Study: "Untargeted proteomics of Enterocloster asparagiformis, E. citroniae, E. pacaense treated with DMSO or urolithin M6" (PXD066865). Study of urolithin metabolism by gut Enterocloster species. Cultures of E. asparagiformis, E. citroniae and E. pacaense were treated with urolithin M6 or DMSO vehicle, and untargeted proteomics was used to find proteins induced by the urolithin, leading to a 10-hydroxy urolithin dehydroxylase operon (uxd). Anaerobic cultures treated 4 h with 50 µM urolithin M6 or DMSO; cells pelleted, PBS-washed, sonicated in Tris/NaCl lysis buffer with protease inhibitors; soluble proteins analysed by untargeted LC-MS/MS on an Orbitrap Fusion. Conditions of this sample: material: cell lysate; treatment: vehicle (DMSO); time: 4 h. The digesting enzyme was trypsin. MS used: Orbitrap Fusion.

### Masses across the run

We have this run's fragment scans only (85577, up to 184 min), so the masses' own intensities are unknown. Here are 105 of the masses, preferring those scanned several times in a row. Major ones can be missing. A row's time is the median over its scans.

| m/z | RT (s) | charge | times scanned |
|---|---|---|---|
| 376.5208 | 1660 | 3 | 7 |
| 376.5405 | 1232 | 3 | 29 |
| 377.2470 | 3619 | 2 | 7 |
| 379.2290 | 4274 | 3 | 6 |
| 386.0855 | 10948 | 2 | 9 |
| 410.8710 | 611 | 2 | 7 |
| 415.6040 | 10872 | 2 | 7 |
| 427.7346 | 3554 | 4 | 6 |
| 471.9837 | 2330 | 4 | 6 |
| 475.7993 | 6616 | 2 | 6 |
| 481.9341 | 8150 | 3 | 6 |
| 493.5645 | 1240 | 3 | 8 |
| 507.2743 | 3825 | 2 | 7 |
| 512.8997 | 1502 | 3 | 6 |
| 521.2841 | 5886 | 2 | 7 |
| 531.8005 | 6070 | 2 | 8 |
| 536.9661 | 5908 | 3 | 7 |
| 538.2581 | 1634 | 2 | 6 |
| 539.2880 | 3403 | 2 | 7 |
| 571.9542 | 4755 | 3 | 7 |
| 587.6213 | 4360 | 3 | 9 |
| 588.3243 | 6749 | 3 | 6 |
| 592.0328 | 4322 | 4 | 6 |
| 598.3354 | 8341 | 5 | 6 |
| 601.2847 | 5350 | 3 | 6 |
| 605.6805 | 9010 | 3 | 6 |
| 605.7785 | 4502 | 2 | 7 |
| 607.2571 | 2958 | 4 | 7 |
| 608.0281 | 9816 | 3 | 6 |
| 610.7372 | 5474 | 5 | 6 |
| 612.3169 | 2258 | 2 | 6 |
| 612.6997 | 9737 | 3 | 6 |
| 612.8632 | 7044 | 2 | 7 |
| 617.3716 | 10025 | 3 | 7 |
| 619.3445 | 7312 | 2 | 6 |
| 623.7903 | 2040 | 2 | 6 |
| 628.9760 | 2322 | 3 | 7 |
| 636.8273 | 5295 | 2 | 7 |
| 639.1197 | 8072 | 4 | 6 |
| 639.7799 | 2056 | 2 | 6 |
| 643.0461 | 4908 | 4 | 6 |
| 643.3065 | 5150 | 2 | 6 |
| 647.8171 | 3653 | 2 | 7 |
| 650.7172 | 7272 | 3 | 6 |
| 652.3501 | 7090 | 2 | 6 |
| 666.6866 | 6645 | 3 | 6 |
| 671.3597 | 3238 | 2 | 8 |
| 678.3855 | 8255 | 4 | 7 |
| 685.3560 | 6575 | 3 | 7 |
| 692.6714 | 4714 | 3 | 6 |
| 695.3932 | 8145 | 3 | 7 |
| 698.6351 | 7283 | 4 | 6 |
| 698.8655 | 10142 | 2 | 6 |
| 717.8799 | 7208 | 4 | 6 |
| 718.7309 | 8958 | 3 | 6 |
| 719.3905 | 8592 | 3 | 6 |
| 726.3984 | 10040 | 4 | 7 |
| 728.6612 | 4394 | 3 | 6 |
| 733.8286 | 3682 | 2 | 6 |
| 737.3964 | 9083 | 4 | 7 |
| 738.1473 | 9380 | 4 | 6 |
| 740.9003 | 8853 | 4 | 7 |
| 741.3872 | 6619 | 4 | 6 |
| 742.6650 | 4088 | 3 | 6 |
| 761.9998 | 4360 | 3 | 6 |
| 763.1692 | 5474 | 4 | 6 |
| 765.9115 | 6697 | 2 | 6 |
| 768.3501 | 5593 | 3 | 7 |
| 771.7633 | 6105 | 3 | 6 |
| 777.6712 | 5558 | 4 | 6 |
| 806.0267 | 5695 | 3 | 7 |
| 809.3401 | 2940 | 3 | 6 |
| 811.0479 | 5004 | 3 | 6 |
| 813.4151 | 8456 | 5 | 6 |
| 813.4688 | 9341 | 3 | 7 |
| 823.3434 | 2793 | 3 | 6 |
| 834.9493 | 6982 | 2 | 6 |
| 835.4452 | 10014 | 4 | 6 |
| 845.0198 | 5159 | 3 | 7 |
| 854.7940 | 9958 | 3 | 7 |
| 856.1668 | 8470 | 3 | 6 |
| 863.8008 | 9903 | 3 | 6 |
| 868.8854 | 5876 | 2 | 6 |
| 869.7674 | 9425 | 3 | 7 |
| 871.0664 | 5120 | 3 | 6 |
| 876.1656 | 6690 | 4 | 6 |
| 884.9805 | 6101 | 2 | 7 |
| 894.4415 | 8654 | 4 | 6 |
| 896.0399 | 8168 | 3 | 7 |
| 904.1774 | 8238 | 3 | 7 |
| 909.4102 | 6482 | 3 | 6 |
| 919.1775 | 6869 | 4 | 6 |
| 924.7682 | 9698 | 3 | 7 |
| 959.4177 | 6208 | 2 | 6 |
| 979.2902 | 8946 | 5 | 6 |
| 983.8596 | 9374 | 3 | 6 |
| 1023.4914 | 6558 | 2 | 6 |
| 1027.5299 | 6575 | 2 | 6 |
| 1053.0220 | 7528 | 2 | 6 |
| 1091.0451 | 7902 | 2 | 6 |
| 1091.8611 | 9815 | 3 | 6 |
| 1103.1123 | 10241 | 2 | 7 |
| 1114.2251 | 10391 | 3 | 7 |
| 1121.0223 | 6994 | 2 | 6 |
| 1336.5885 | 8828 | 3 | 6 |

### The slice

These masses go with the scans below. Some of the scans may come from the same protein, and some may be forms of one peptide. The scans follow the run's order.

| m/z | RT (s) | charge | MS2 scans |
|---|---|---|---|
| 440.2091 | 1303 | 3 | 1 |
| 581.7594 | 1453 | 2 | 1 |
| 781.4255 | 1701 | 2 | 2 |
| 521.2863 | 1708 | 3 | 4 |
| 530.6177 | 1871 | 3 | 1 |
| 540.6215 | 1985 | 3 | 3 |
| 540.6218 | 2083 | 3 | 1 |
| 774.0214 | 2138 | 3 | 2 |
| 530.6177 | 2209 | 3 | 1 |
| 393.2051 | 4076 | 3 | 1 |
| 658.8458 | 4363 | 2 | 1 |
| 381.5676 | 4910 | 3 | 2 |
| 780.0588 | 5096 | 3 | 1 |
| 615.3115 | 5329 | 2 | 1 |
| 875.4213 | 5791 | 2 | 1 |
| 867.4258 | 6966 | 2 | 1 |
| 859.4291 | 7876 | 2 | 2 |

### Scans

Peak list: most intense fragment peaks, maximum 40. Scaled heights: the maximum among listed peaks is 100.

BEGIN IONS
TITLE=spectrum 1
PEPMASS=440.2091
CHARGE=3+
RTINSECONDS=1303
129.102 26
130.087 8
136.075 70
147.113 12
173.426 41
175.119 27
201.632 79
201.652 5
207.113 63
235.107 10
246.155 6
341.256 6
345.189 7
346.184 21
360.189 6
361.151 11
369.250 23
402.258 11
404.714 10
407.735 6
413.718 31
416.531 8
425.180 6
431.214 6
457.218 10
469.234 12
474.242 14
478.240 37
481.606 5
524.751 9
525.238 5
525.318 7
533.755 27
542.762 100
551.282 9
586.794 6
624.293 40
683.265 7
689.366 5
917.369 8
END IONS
ID: AYEEHTADARR
Probability: 99%
Protein: ATPase (ABID13_002187, A0A3E2V3V0, Enterocloster citroniae)
Annotated peaks: y9^2 542.762, y3^2 201.632, imm. Y 136.075, a2 207.113, y10^2 624.293, y8^2 478.240, y7^2 413.718, y1 175.119, y9-H2O^2 533.755, y8-H2O^2 469.234, y3 402.258, b2 235.107, y7-H2O^2 404.714, b8 917.369, y10^3 416.531, y6^2 345.189, int(HTAD) 425.180, y6 689.366

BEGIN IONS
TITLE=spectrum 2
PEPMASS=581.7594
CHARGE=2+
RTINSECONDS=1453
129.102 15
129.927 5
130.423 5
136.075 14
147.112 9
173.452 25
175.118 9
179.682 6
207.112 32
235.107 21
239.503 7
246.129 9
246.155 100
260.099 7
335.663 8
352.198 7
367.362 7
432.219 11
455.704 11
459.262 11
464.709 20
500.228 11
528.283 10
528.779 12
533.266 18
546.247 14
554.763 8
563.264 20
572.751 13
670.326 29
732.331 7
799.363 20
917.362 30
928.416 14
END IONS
Against scan 1, this peptide measures about 156.10 Da lighter. The peaks in common include that scan's b2, b8 and y1. Shifted by that mass, divided by the ion's charge: scan 1's y3 to 246.155 (y2 here), y6 to 533.266 (y5 here), y7^2 to 335.663 (y6^2 here), y9^2 to 464.709 (y8^2 here).
ID: AYEEHTADAR
Probability: 99%
Protein: ATPase (ABID13_002187, A0A3E2V3V0, Enterocloster citroniae)
Annotated peaks: y2 246.155, a2 207.112, b8 917.362, y6 670.326, b2 235.107, y8^2 464.709, y7 799.363, y5 533.266, imm. Y 136.075, y8 928.416, precursor-H2O^2 572.751, y4 432.219, y8-H2O^2 455.704, y1 175.118, y6^2 335.663

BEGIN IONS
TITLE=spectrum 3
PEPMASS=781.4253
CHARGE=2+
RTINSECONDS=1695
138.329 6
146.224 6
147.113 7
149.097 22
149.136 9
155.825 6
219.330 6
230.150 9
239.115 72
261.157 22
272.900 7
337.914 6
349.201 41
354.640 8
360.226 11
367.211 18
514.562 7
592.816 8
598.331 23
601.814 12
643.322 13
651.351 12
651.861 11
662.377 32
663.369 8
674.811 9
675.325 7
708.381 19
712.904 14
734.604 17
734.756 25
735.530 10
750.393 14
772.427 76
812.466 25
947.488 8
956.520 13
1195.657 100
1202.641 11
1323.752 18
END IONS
ID: HTKPAAGSPQGGIVNK
Probability: 99%
Protein: Large ribosomal subunit protein uL24 (rplX, C0CVH5, [Clostridium] asparagiforme)
Annotated peaks: y13 1195.657, precursor-H2O^2 772.427, b2 239.115, b3-H2O 349.201, y14^2 662.377, y8 812.466, y13^2 598.331, y2 261.157, b15^2 708.381, y14 1323.752, b3 367.211, y15^2 712.904, b8 750.393, y10 956.520, b13^2 601.814, b14^2 651.351, y3 360.226, b13 1202.641, int(TK) 230.150, b7 663.369, b13-H2O^2 592.816, y1 147.113

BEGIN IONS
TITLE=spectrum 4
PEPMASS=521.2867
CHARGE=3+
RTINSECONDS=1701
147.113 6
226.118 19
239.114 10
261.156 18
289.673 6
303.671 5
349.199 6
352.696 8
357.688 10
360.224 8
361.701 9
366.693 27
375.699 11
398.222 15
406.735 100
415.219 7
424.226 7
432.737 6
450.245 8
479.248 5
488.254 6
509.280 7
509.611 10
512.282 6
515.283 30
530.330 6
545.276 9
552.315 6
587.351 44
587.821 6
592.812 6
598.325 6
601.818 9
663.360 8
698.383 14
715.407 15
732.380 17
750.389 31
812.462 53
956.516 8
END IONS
The same neutral mass as scan 3, in a different charge state and at about the same time. Shared peaks include scan 3's b8, b13^2, y1, y2, y3, y8, y10 and y13^2.
ID: HTKPAAGSPQGGIVNK
Probability: 99%
Protein: Large ribosomal subunit protein uL24 (rplX, C0CVH5, [Clostridium] asparagiforme)
Annotated peaks: y8^2 406.735, y8 812.462, y6 587.351, b8 750.389, precursor-H2O^3 515.283, b8-H2O^2 366.693, int(PQ) 226.118, y2 261.156, b8-H2O 732.380, y7 715.407, y8-NH3^2 398.222, y7-NH3 698.383, b8^2 375.699, b2 239.114, b12^2 545.276, b13^2 601.818, b7 663.360, y3 360.224, y10 956.516, b9^2 424.226, b9-H2O^2 415.219, int(PQGGIV) 552.315, b3-H2O 349.199, y5 530.330, y1 147.113, b10^2 488.254, b13-H2O^2 592.812, y13^2 598.325, b6^2 303.671, b10-H2O^2 479.248

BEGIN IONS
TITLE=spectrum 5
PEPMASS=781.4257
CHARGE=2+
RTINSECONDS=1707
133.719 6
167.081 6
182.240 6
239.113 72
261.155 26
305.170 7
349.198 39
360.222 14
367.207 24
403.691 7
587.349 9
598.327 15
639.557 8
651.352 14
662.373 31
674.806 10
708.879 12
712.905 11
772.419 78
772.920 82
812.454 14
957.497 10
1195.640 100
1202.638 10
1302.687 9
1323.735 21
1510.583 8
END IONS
Same precursor as scan 3 and at about the same time. Shared peaks include that scan's y2, y3, y8, y13, y13^2, y14, y14^2 and y15^2.
ID: HTKPAAGSPQGGIVNK
Probability: 90%
Protein: Large ribosomal subunit protein uL24 (rplX, C0CVH5, [Clostridium] asparagiforme)
Annotated peaks: y13 1195.640, precursor-NH3^2 772.920, precursor-H2O^2 772.419, b2 239.113, b3-H2O 349.198, y14^2 662.373, y2 261.155, b3 367.207, y14 1323.735, y13^2 598.327, b14^2 651.352, y3 360.222, y8 812.454, y15^2 712.905, b10-H2O 957.497, b13 1202.638, y6 587.349

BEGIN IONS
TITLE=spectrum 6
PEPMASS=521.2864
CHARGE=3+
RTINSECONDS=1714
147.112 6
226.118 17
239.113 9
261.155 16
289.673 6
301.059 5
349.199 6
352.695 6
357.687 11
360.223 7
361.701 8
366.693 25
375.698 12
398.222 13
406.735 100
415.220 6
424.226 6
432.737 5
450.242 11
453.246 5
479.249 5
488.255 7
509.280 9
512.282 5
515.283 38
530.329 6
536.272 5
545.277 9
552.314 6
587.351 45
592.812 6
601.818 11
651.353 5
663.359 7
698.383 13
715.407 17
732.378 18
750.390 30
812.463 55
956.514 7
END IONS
The same neutral mass as scan 5, in a different charge state and at about the same time. Shared peaks include that scan's b2, b14^2, y2, y3, y6 and y8.
ID: HTKPAAGSPQGGIVNK
Probability: 99%
Protein: Large ribosomal subunit protein uL24 (rplX, C0CVH5, [Clostridium] asparagiforme)
Annotated peaks: y8^2 406.735, y8 812.463, y6 587.351, precursor-H2O^3 515.283, b8 750.390, b8-H2O^2 366.693, b8-H2O 732.378, int(PQ) 226.118, y7 715.407, y2 261.155, y8-NH3^2 398.222, y7-NH3 698.383, b8^2 375.698, b13^2 601.818, b12^2 545.277, b2 239.113, y3 360.223, b10^2 488.255, b7 663.359, y10 956.514, y1 147.112, b9-H2O^2 415.220, b9^2 424.226, b3-H2O 349.199, y5 530.329, b13-H2O^2 592.812, int(PQGGIV) 552.314, b12-H2O^2 536.272, int(PQGGI) 453.246, b14^2 651.353, b10-H2O^2 479.249

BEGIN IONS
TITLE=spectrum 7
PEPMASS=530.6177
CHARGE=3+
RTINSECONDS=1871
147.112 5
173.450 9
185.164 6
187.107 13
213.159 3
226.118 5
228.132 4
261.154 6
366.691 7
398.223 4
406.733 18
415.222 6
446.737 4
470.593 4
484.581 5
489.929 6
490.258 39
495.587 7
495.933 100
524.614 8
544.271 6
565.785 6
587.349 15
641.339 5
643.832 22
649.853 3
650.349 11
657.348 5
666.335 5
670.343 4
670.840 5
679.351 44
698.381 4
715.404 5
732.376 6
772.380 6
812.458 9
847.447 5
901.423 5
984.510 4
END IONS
ID: HTKPAAGS(+27.99)PQGGIVNK
Probability: 35%
Next best: none of these (confidence 65%)
Protein: Large ribosomal subunit protein uL24 (rplX, C0CVH5, [Clostridium] asparagiforme), if the peptide is right
Annotated peaks: y8^2 406.733, y6 587.349, y8 812.458, precursor-H2O^3 524.614, y2 261.154, y1 147.112, y7 715.404, y7-NH3 698.381, y8-NH3^2 398.223, y10 984.510

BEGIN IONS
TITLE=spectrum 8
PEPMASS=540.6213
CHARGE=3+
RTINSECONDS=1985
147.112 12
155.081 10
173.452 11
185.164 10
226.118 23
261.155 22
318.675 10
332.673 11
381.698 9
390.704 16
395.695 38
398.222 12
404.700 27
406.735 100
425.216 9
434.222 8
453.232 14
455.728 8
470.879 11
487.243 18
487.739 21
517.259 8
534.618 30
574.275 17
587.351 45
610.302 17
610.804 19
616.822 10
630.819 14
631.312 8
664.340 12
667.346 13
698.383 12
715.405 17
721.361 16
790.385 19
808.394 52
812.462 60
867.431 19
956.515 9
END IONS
Relative to scan 4, the neutral mass is about 58.00 Da heavier. Recurring here: scan 4's y1, y2, y6, y7, y8, y8^2 and y10. Moved by the same mass, divided by the ion's charge: that scan's b6^2 to 332.673, b7 to 721.361, b8 to 808.394, b8^2 to 404.700, b10^2 to 517.259.
ID: HTK(+58.01)PAAGSPQGGIVNK
Probability: 70%
Next best: none of these (confidence 30%)
Protein: Large ribosomal subunit protein uL24 (rplX, C0CVH5, [Clostridium] asparagiforme), if the peptide is right
Annotated peaks: y8^2 406.735, y8 812.462, b8 808.394, y6 587.351, b8-H2O^2 395.695, precursor-H2O^3 534.618, b8^2 404.700, int(PQ) 226.118, y2 261.155, b8-H2O 790.385, y7 715.405, b12^2 574.275, b7 721.361, b13^2 630.819, y7-NH3 698.383, y1 147.112, y8-NH3^2 398.222, b6 664.340, b6^2 332.673, b3 425.216, y10 956.515, b10^2 517.259

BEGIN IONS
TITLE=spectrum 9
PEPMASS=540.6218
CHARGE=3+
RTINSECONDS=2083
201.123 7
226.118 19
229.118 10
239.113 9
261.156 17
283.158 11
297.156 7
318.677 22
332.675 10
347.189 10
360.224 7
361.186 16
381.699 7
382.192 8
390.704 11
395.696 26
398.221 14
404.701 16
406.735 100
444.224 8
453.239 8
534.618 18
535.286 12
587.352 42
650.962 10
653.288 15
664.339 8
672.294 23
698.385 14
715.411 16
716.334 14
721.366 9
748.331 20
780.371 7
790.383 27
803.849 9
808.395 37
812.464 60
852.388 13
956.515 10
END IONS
Against scan 4, this peptide measures about 58.01 Da heavier. Shared peaks include that scan's b2, y2, y3, y6, y7, y8, y8^2 and y10. Moved by the same mass, divided by the ion's charge: that scan's b6^2 to 332.675, b7 to 721.366, b8 to 808.395, b8^2 to 404.701.
ID: HTK(+58.01)PAAGSPQGGIVNK
Probability: 70%
Next best: none of these (confidence 30%)
Protein: Large ribosomal subunit protein uL24 (rplX, C0CVH5, [Clostridium] asparagiforme), if the peptide is right
Annotated peaks: y8^2 406.735, y8 812.464, y6 587.352, b8 808.395, b8-H2O 790.383, b8-H2O^2 395.696, int(PQ) 226.118, precursor-H2O^3 534.618, y2 261.156, b7^2 361.186, y7 715.411, b8^2 404.701, y7-NH3 698.385, y8-NH3^2 398.221, b6^2 332.675, y10 956.515, b7 721.366, b2 239.113, b9-H2O^2 444.224, b6 664.339, y3 360.224, b5^2 297.156

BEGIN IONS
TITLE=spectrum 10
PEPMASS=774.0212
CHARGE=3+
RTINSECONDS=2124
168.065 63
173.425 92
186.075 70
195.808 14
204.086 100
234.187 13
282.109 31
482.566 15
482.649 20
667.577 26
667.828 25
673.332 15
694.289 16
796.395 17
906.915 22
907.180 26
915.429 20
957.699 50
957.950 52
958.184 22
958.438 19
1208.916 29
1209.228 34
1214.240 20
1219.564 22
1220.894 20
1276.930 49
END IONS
ID: unidentified

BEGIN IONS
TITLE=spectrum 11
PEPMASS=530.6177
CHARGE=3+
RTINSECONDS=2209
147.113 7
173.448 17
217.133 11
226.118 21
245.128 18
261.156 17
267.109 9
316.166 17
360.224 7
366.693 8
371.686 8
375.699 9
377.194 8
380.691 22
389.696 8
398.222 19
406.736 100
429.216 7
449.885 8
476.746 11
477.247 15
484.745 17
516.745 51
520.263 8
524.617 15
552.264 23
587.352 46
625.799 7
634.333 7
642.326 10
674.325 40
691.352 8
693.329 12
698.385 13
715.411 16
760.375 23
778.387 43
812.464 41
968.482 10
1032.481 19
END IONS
Compared with scan 4, the neutral mass is about 27.99 Da heavier. Recurring here: that scan's y1, y2, y3, y6, y7, y8 and y8^2. Moved by the same mass, divided by the ion's charge: that scan's b2 to 267.109, b7 to 691.352, b8 to 778.387, b8^2 to 389.696.
ID: (+27.99)-HTKPAAGSPQGGIVNK
Probability: 70%
Next best: HT(+27.99)KPAAGSPQGGIVNK (confidence 15%); none of these (confidence 15%)
Protein: Large ribosomal subunit protein uL24 (rplX, C0CVH5, [Clostridium] asparagiforme)
Annotated peaks (best match): y8^2 406.736, y6 587.352, b8 778.387, y8 812.464, b7-NH3 674.325, b8-H2O 760.375, b8-H2O^2 380.691, int(PQ) 226.118, y8-NH3^2 398.222, y2 261.156, y7 715.411, precursor-H2O^3 524.617, y7-NH3 698.385, b2 267.109, b3-H2O 377.194, b8^2 389.696, b7 691.352, y1 147.113, y3 360.224, b9-H2O^2 429.216, b6 634.333

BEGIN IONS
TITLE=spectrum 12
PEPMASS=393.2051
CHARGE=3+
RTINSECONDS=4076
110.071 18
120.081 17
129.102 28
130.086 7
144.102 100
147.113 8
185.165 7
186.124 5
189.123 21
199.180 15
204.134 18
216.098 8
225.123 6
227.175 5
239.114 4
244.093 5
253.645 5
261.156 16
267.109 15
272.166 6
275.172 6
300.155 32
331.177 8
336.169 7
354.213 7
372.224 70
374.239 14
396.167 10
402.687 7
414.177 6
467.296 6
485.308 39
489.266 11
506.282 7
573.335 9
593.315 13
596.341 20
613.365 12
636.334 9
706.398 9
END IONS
ID: HEFKFDLGGK
Probability: 99%
Protein: ATPase (ABID13_002187, A0A3E2V3V0, Enterocloster citroniae)
Annotated peaks: y1-H2O 129.102, imm. H 110.071, y2 204.134, imm. F 120.081, y3 261.156, b2 267.109, y4 374.239, y5 489.266, b3-H2O 396.167, y6 636.334, y1 147.113, b6^2 402.687, b5-H2O^2 336.169, y1-NH3 130.086, b3 414.177, y2-H2O 186.124, a2 239.114

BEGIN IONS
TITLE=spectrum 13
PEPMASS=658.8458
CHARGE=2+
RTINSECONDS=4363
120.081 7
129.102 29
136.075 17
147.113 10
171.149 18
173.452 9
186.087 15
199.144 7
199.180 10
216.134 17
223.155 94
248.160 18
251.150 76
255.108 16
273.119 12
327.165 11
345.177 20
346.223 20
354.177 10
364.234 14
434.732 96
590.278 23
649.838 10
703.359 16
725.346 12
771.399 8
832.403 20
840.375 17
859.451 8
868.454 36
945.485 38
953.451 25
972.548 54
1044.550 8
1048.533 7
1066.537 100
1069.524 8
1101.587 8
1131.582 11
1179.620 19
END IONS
ID: HILIDNSFETK
Probability: 99%
Protein: ATPase (ABID13_002187, A0A3E2V3V0, Enterocloster citroniae)
Annotated peaks: y9 1066.537, a2 223.155, b2 251.150, y1-H2O 129.102, y8 953.451, b3-H2O 346.223, y10 1179.620, y2 248.160, y7 840.375, b3 364.234, y6 725.346, y1 147.113, precursor-H2O^2 649.838, b9 1069.524, imm. F 120.081, y9-H2O 1048.533

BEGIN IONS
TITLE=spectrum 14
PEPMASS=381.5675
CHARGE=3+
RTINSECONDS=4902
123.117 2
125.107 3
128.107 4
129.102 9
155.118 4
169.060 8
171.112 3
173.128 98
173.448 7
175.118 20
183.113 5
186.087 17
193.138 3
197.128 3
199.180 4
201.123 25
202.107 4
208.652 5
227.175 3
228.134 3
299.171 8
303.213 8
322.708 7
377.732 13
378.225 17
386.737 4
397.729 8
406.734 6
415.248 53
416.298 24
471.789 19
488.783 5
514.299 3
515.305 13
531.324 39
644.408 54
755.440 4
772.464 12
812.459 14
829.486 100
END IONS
ID: LSIGQLDLKR
Probability: 99%
Protein: ATPase (ABID13_002187, A0A3E2V3V0, Enterocloster citroniae)
Annotated peaks: y7 829.486, a2 173.128, y5 644.408, y7^2 415.248, y4 531.324, b2 201.123, y3 416.298, y1 175.118, y8^2 471.789, y6-NH3^2 378.225, int(GQ) 186.087, y7-NH3 812.459, y9^2 515.305, y6-H2O^2 377.732, y6 772.464, y2 303.213, int(IGQ) 299.171, y5^2 322.708, y7-NH3^2 406.734, b2-H2O 183.113, y3^2 208.652, y6^2 386.737, y6-NH3 755.440, int(IG) 171.112, y4-NH3 514.299

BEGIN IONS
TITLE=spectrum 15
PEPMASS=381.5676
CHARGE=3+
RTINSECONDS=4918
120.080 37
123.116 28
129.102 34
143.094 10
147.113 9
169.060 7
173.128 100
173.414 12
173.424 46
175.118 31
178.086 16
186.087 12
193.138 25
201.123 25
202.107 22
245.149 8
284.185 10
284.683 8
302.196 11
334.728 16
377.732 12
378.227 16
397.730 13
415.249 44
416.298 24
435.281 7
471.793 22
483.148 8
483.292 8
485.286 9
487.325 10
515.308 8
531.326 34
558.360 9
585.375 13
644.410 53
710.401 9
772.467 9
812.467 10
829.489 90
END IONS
Same precursor as scan 14 and at about the same time. Shared peaks include scan 14's y3, y4, y5, y6, y7, y7^2, y8^2 and y9^2.
ID: LSIGQLDLKR
Probability: 99%
Protein: ATPase (ABID13_002187, A0A3E2V3V0, Enterocloster citroniae)
Annotated peaks: a2 173.128, y7 829.489, y5 644.410, y7^2 415.249, y4 531.326, y1 175.118, b2 201.123, y3 416.298, y8^2 471.793, y6-NH3^2 378.227, int(GQ) 186.087, y6-H2O^2 377.732, y7-NH3 812.467, y6 772.467, y9^2 515.308

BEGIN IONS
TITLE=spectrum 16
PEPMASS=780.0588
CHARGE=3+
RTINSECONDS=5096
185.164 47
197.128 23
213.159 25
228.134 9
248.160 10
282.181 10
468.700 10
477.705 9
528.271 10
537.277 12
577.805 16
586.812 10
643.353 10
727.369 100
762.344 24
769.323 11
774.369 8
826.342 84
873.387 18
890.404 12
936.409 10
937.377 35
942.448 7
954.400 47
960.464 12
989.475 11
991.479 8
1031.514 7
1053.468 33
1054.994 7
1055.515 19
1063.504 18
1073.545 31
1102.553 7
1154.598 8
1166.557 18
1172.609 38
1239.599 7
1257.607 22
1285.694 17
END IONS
ID: VISVDTKNDTVLVQGC[+58.0055]NM[+15.9949]VTK
Probability: 90%
Protein: Large ribosomal subunit protein uL24 (rplX, C0CVH5, [Clostridium] asparagiforme)
Annotated peaks: y7 826.342, a2 185.164, y8 954.400, b11 1172.609, y8-NH3 937.377, y9 1053.468, b10 1073.545, b2 213.159, y7-CH4SO 762.344, y19^2 1063.504, y10 1166.557, b12 1285.694, b11-H2O^2 577.805, y8-CH4SO 890.404, b10^2 537.277, y6 769.323, y9-CH4SO 989.475, b3-H2O 282.181, b10-H2O^2 528.271, b11^2 586.812, y8-H2O^2 468.700, y2 248.160, b12^2 643.353, y8^2 477.705, int(VQ) 228.134, precursor-NH3^3 774.369, b11-H2O 1154.598, y10-CH4SO 1102.553, y19-CH4SO^2 1031.514, y19-NH3^2 1054.994

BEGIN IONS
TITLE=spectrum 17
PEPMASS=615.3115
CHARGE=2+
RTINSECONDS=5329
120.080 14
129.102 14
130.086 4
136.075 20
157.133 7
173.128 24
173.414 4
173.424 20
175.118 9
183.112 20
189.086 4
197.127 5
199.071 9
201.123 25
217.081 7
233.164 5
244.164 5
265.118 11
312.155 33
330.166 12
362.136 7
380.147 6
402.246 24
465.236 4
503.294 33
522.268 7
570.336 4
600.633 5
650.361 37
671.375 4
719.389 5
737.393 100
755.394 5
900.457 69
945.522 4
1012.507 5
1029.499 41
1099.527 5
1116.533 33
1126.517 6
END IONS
ID: LSEYSFTGGIR
Probability: 99%
Protein: ATPase (ABID13_002187, A0A3E2V3V0, Enterocloster citroniae)
Annotated peaks: y7 737.393, y8 900.457, y9 1029.499, y6 650.361, y10 1116.533, y5 503.294, b3-H2O 312.155, b2 201.123, y4 402.246, a2 173.128, imm. Y 136.075, b2-H2O 183.112, imm. F 120.080, b3 330.166, y1 175.118, int(SE-H2O) 199.071, int(SE) 217.081, int(SEY-H2O) 362.136, int(SEY) 380.147, y7-H2O 719.389, int(SE-CO) 189.086

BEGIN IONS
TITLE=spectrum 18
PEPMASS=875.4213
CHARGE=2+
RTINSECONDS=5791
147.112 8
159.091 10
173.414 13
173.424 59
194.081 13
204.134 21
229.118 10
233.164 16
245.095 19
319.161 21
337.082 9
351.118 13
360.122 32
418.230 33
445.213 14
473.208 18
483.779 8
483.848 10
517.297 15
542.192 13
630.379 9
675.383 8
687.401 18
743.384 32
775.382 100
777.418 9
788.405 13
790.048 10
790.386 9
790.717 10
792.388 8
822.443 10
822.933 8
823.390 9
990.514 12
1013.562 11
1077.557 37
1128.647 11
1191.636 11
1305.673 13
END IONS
ID: EAPM(+15.99)DISNVM(+15.99)LVVDGK
Probability: 99%
Protein: Large ribosomal subunit protein uL24 (rplX, C0CVH5, [Clostridium] asparagiforme)
Annotated peaks: y14^2 775.382, y10 1077.557, y4 418.230, y14-CH4SO^2 743.384, int(PM(+15.99)D) 360.122, y3 319.161, y2 204.134, int(PM(+15.99)) 245.095, int(PM(+15.99)DI) 473.208, y5 517.297, b5-H2O 542.192, y12 1305.673, y10-CH4SO 1013.562, int(DI) 229.118, y7 777.418, y6 630.379, y1 147.112

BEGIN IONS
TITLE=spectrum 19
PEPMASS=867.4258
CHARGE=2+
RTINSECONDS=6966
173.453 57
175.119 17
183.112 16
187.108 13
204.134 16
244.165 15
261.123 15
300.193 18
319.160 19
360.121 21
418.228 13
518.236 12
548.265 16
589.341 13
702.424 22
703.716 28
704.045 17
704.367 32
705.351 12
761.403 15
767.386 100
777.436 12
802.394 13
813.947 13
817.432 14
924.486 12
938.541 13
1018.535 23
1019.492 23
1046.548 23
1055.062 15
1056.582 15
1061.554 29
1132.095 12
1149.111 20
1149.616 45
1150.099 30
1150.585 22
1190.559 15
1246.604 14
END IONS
Against scan 18, the neutral mass is about 15.99 Da lighter. Recurring here: that scan's y2, y3 and y4. Shifted by that mass, divided by the ion's charge: that scan's y10 to 1061.554, y14^2 to 767.386.
ID: EAPM(+15.99)DISNVMLVVDGK
Probability: 85%
Next best: none of these (confidence 15%)
Protein: Large ribosomal subunit protein uL24 (rplX, C0CVH5, [Clostridium] asparagiforme)
Annotated peaks: y14^2 767.386, y10 1061.554, int(PM(+15.99)D) 360.121, y3 319.160, y2 204.134, y2-NH3 187.108, y4 418.228

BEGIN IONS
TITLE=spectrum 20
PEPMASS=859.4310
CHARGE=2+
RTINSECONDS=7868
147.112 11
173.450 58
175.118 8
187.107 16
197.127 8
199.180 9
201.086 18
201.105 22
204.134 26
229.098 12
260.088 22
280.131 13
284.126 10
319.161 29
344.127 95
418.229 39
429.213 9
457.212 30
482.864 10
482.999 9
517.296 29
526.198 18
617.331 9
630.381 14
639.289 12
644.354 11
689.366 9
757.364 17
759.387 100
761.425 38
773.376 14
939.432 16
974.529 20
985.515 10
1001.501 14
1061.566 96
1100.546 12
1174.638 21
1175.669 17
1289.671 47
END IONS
Against scan 19, the neutral mass is about 15.99 Da lighter. The peaks in common include that scan's y2, y3, y4 and y10. Shifted by that mass, divided by the ion's charge: scan 19's y14^2 to 759.387.
ID: EAPMDISNVMLVVDGK
Probability: 99%
Protein: Large ribosomal subunit protein uL24 (rplX, C0CVH5, [Clostridium] asparagiforme)
Annotated peaks: y14^2 759.387, y10 1061.566, int(PMD) 344.127, y12 1289.671, y4 418.229, y7 761.425, int(PMDI) 457.212, y5 517.296, y3 319.161, y2 204.134, int(PM-CO) 201.105, y11 1174.638, y9 974.529, b5-H2O 526.198, b2 201.086, b9-H2O 939.432, y2-NH3 187.107, y6 630.381, b3-H2O 280.131, int(PM) 229.098, b6-H2O 639.289, y1 147.112

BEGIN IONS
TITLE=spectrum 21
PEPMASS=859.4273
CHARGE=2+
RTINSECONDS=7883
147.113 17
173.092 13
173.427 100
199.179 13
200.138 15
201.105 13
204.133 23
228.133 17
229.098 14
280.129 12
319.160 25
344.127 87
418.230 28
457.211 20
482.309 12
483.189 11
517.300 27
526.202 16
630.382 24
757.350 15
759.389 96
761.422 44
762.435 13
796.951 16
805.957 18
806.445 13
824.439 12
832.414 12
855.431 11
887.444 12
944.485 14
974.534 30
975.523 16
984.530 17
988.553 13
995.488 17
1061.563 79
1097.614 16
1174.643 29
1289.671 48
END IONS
The same precursor as scan 20 and at about the same time. Recurring here: that scan's y5, y6, y7, y9, y10, y11, y12 and y14^2.
ID: EAPMDISNVMLVVDGK
Probability: 99%
Protein: Large ribosomal subunit protein uL24 (rplX, C0CVH5, [Clostridium] asparagiforme)
Annotated peaks: y14^2 759.389, int(PMD) 344.127, y10 1061.563, y12 1289.671, y7 761.422, y9 974.534, y11 1174.643, y4 418.230, y5 517.300, y3 319.160, y6 630.382, y2 204.133, int(PMDI) 457.211, y1 147.113, b5-H2O 526.202, int(PM) 229.098, a2 173.092, int(PM-CO) 201.105, b3-H2O 280.129

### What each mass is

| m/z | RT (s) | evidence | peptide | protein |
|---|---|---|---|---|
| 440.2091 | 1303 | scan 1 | AYEEHTADARR | ATPase (A0A3E2V3V0) |
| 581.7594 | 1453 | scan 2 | AYEEHTADAR | ATPase (A0A3E2V3V0) |
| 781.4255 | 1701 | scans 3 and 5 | HTKPAAGSPQGGIVNK | rplX |
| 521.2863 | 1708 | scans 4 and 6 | HTKPAAGSPQGGIVNK | rplX |
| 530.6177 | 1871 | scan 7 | HTKPAAGS(+27.99)PQGGIVNK (only a guess) | rplX, if the peptide is right |
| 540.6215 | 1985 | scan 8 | HTK(+58.01)PAAGSPQGGIVNK (uncertain) | rplX, if the peptide is right |
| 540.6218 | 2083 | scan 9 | HTK(+58.01)PAAGSPQGGIVNK (uncertain) | rplX, if the peptide is right |
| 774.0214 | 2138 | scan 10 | unknown | - |
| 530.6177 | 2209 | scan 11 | (+27.99)-HTKPAAGSPQGGIVNK (site uncertain) | rplX |
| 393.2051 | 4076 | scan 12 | HEFKFDLGGK | ATPase (A0A3E2V3V0) |
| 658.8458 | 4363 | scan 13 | HILIDNSFETK | ATPase (A0A3E2V3V0) |
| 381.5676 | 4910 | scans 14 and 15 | LSIGQLDLKR | ATPase (A0A3E2V3V0) |
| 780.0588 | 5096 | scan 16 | VISVDTKNDTVLVQGC[+58.0055]NM[+15.9949]VTK | rplX |
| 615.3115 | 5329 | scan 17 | LSEYSFTGGIR | ATPase (A0A3E2V3V0) |
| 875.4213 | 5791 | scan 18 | EAPM(+15.99)DISNVM(+15.99)LVVDGK | rplX |
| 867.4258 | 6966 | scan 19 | EAPM(+15.99)DISNVMLVVDGK | rplX |
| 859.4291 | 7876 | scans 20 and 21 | EAPMDISNVMLVVDGK | rplX |

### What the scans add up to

- Scans 1, 2, 12, 13, 14, 15 and 17: 6 peptides of ATPase (ABID13_002187, A0A3E2V3V0, Enterocloster citroniae). These scans cover residues 36-46, 67-76, 151-161, 168-178 and 184-193 of its 193 residues.
- Scans 3, 4, 5, 6, 11, 16, 18, 19, 20 and 21: 3 peptides of Large ribosomal subunit protein uL24 (rplX, C0CVH5, [Clostridium] asparagiforme). These scans cover residues 24-76 of its 101 residues. Scans 7, 8 and 9 may belong here too.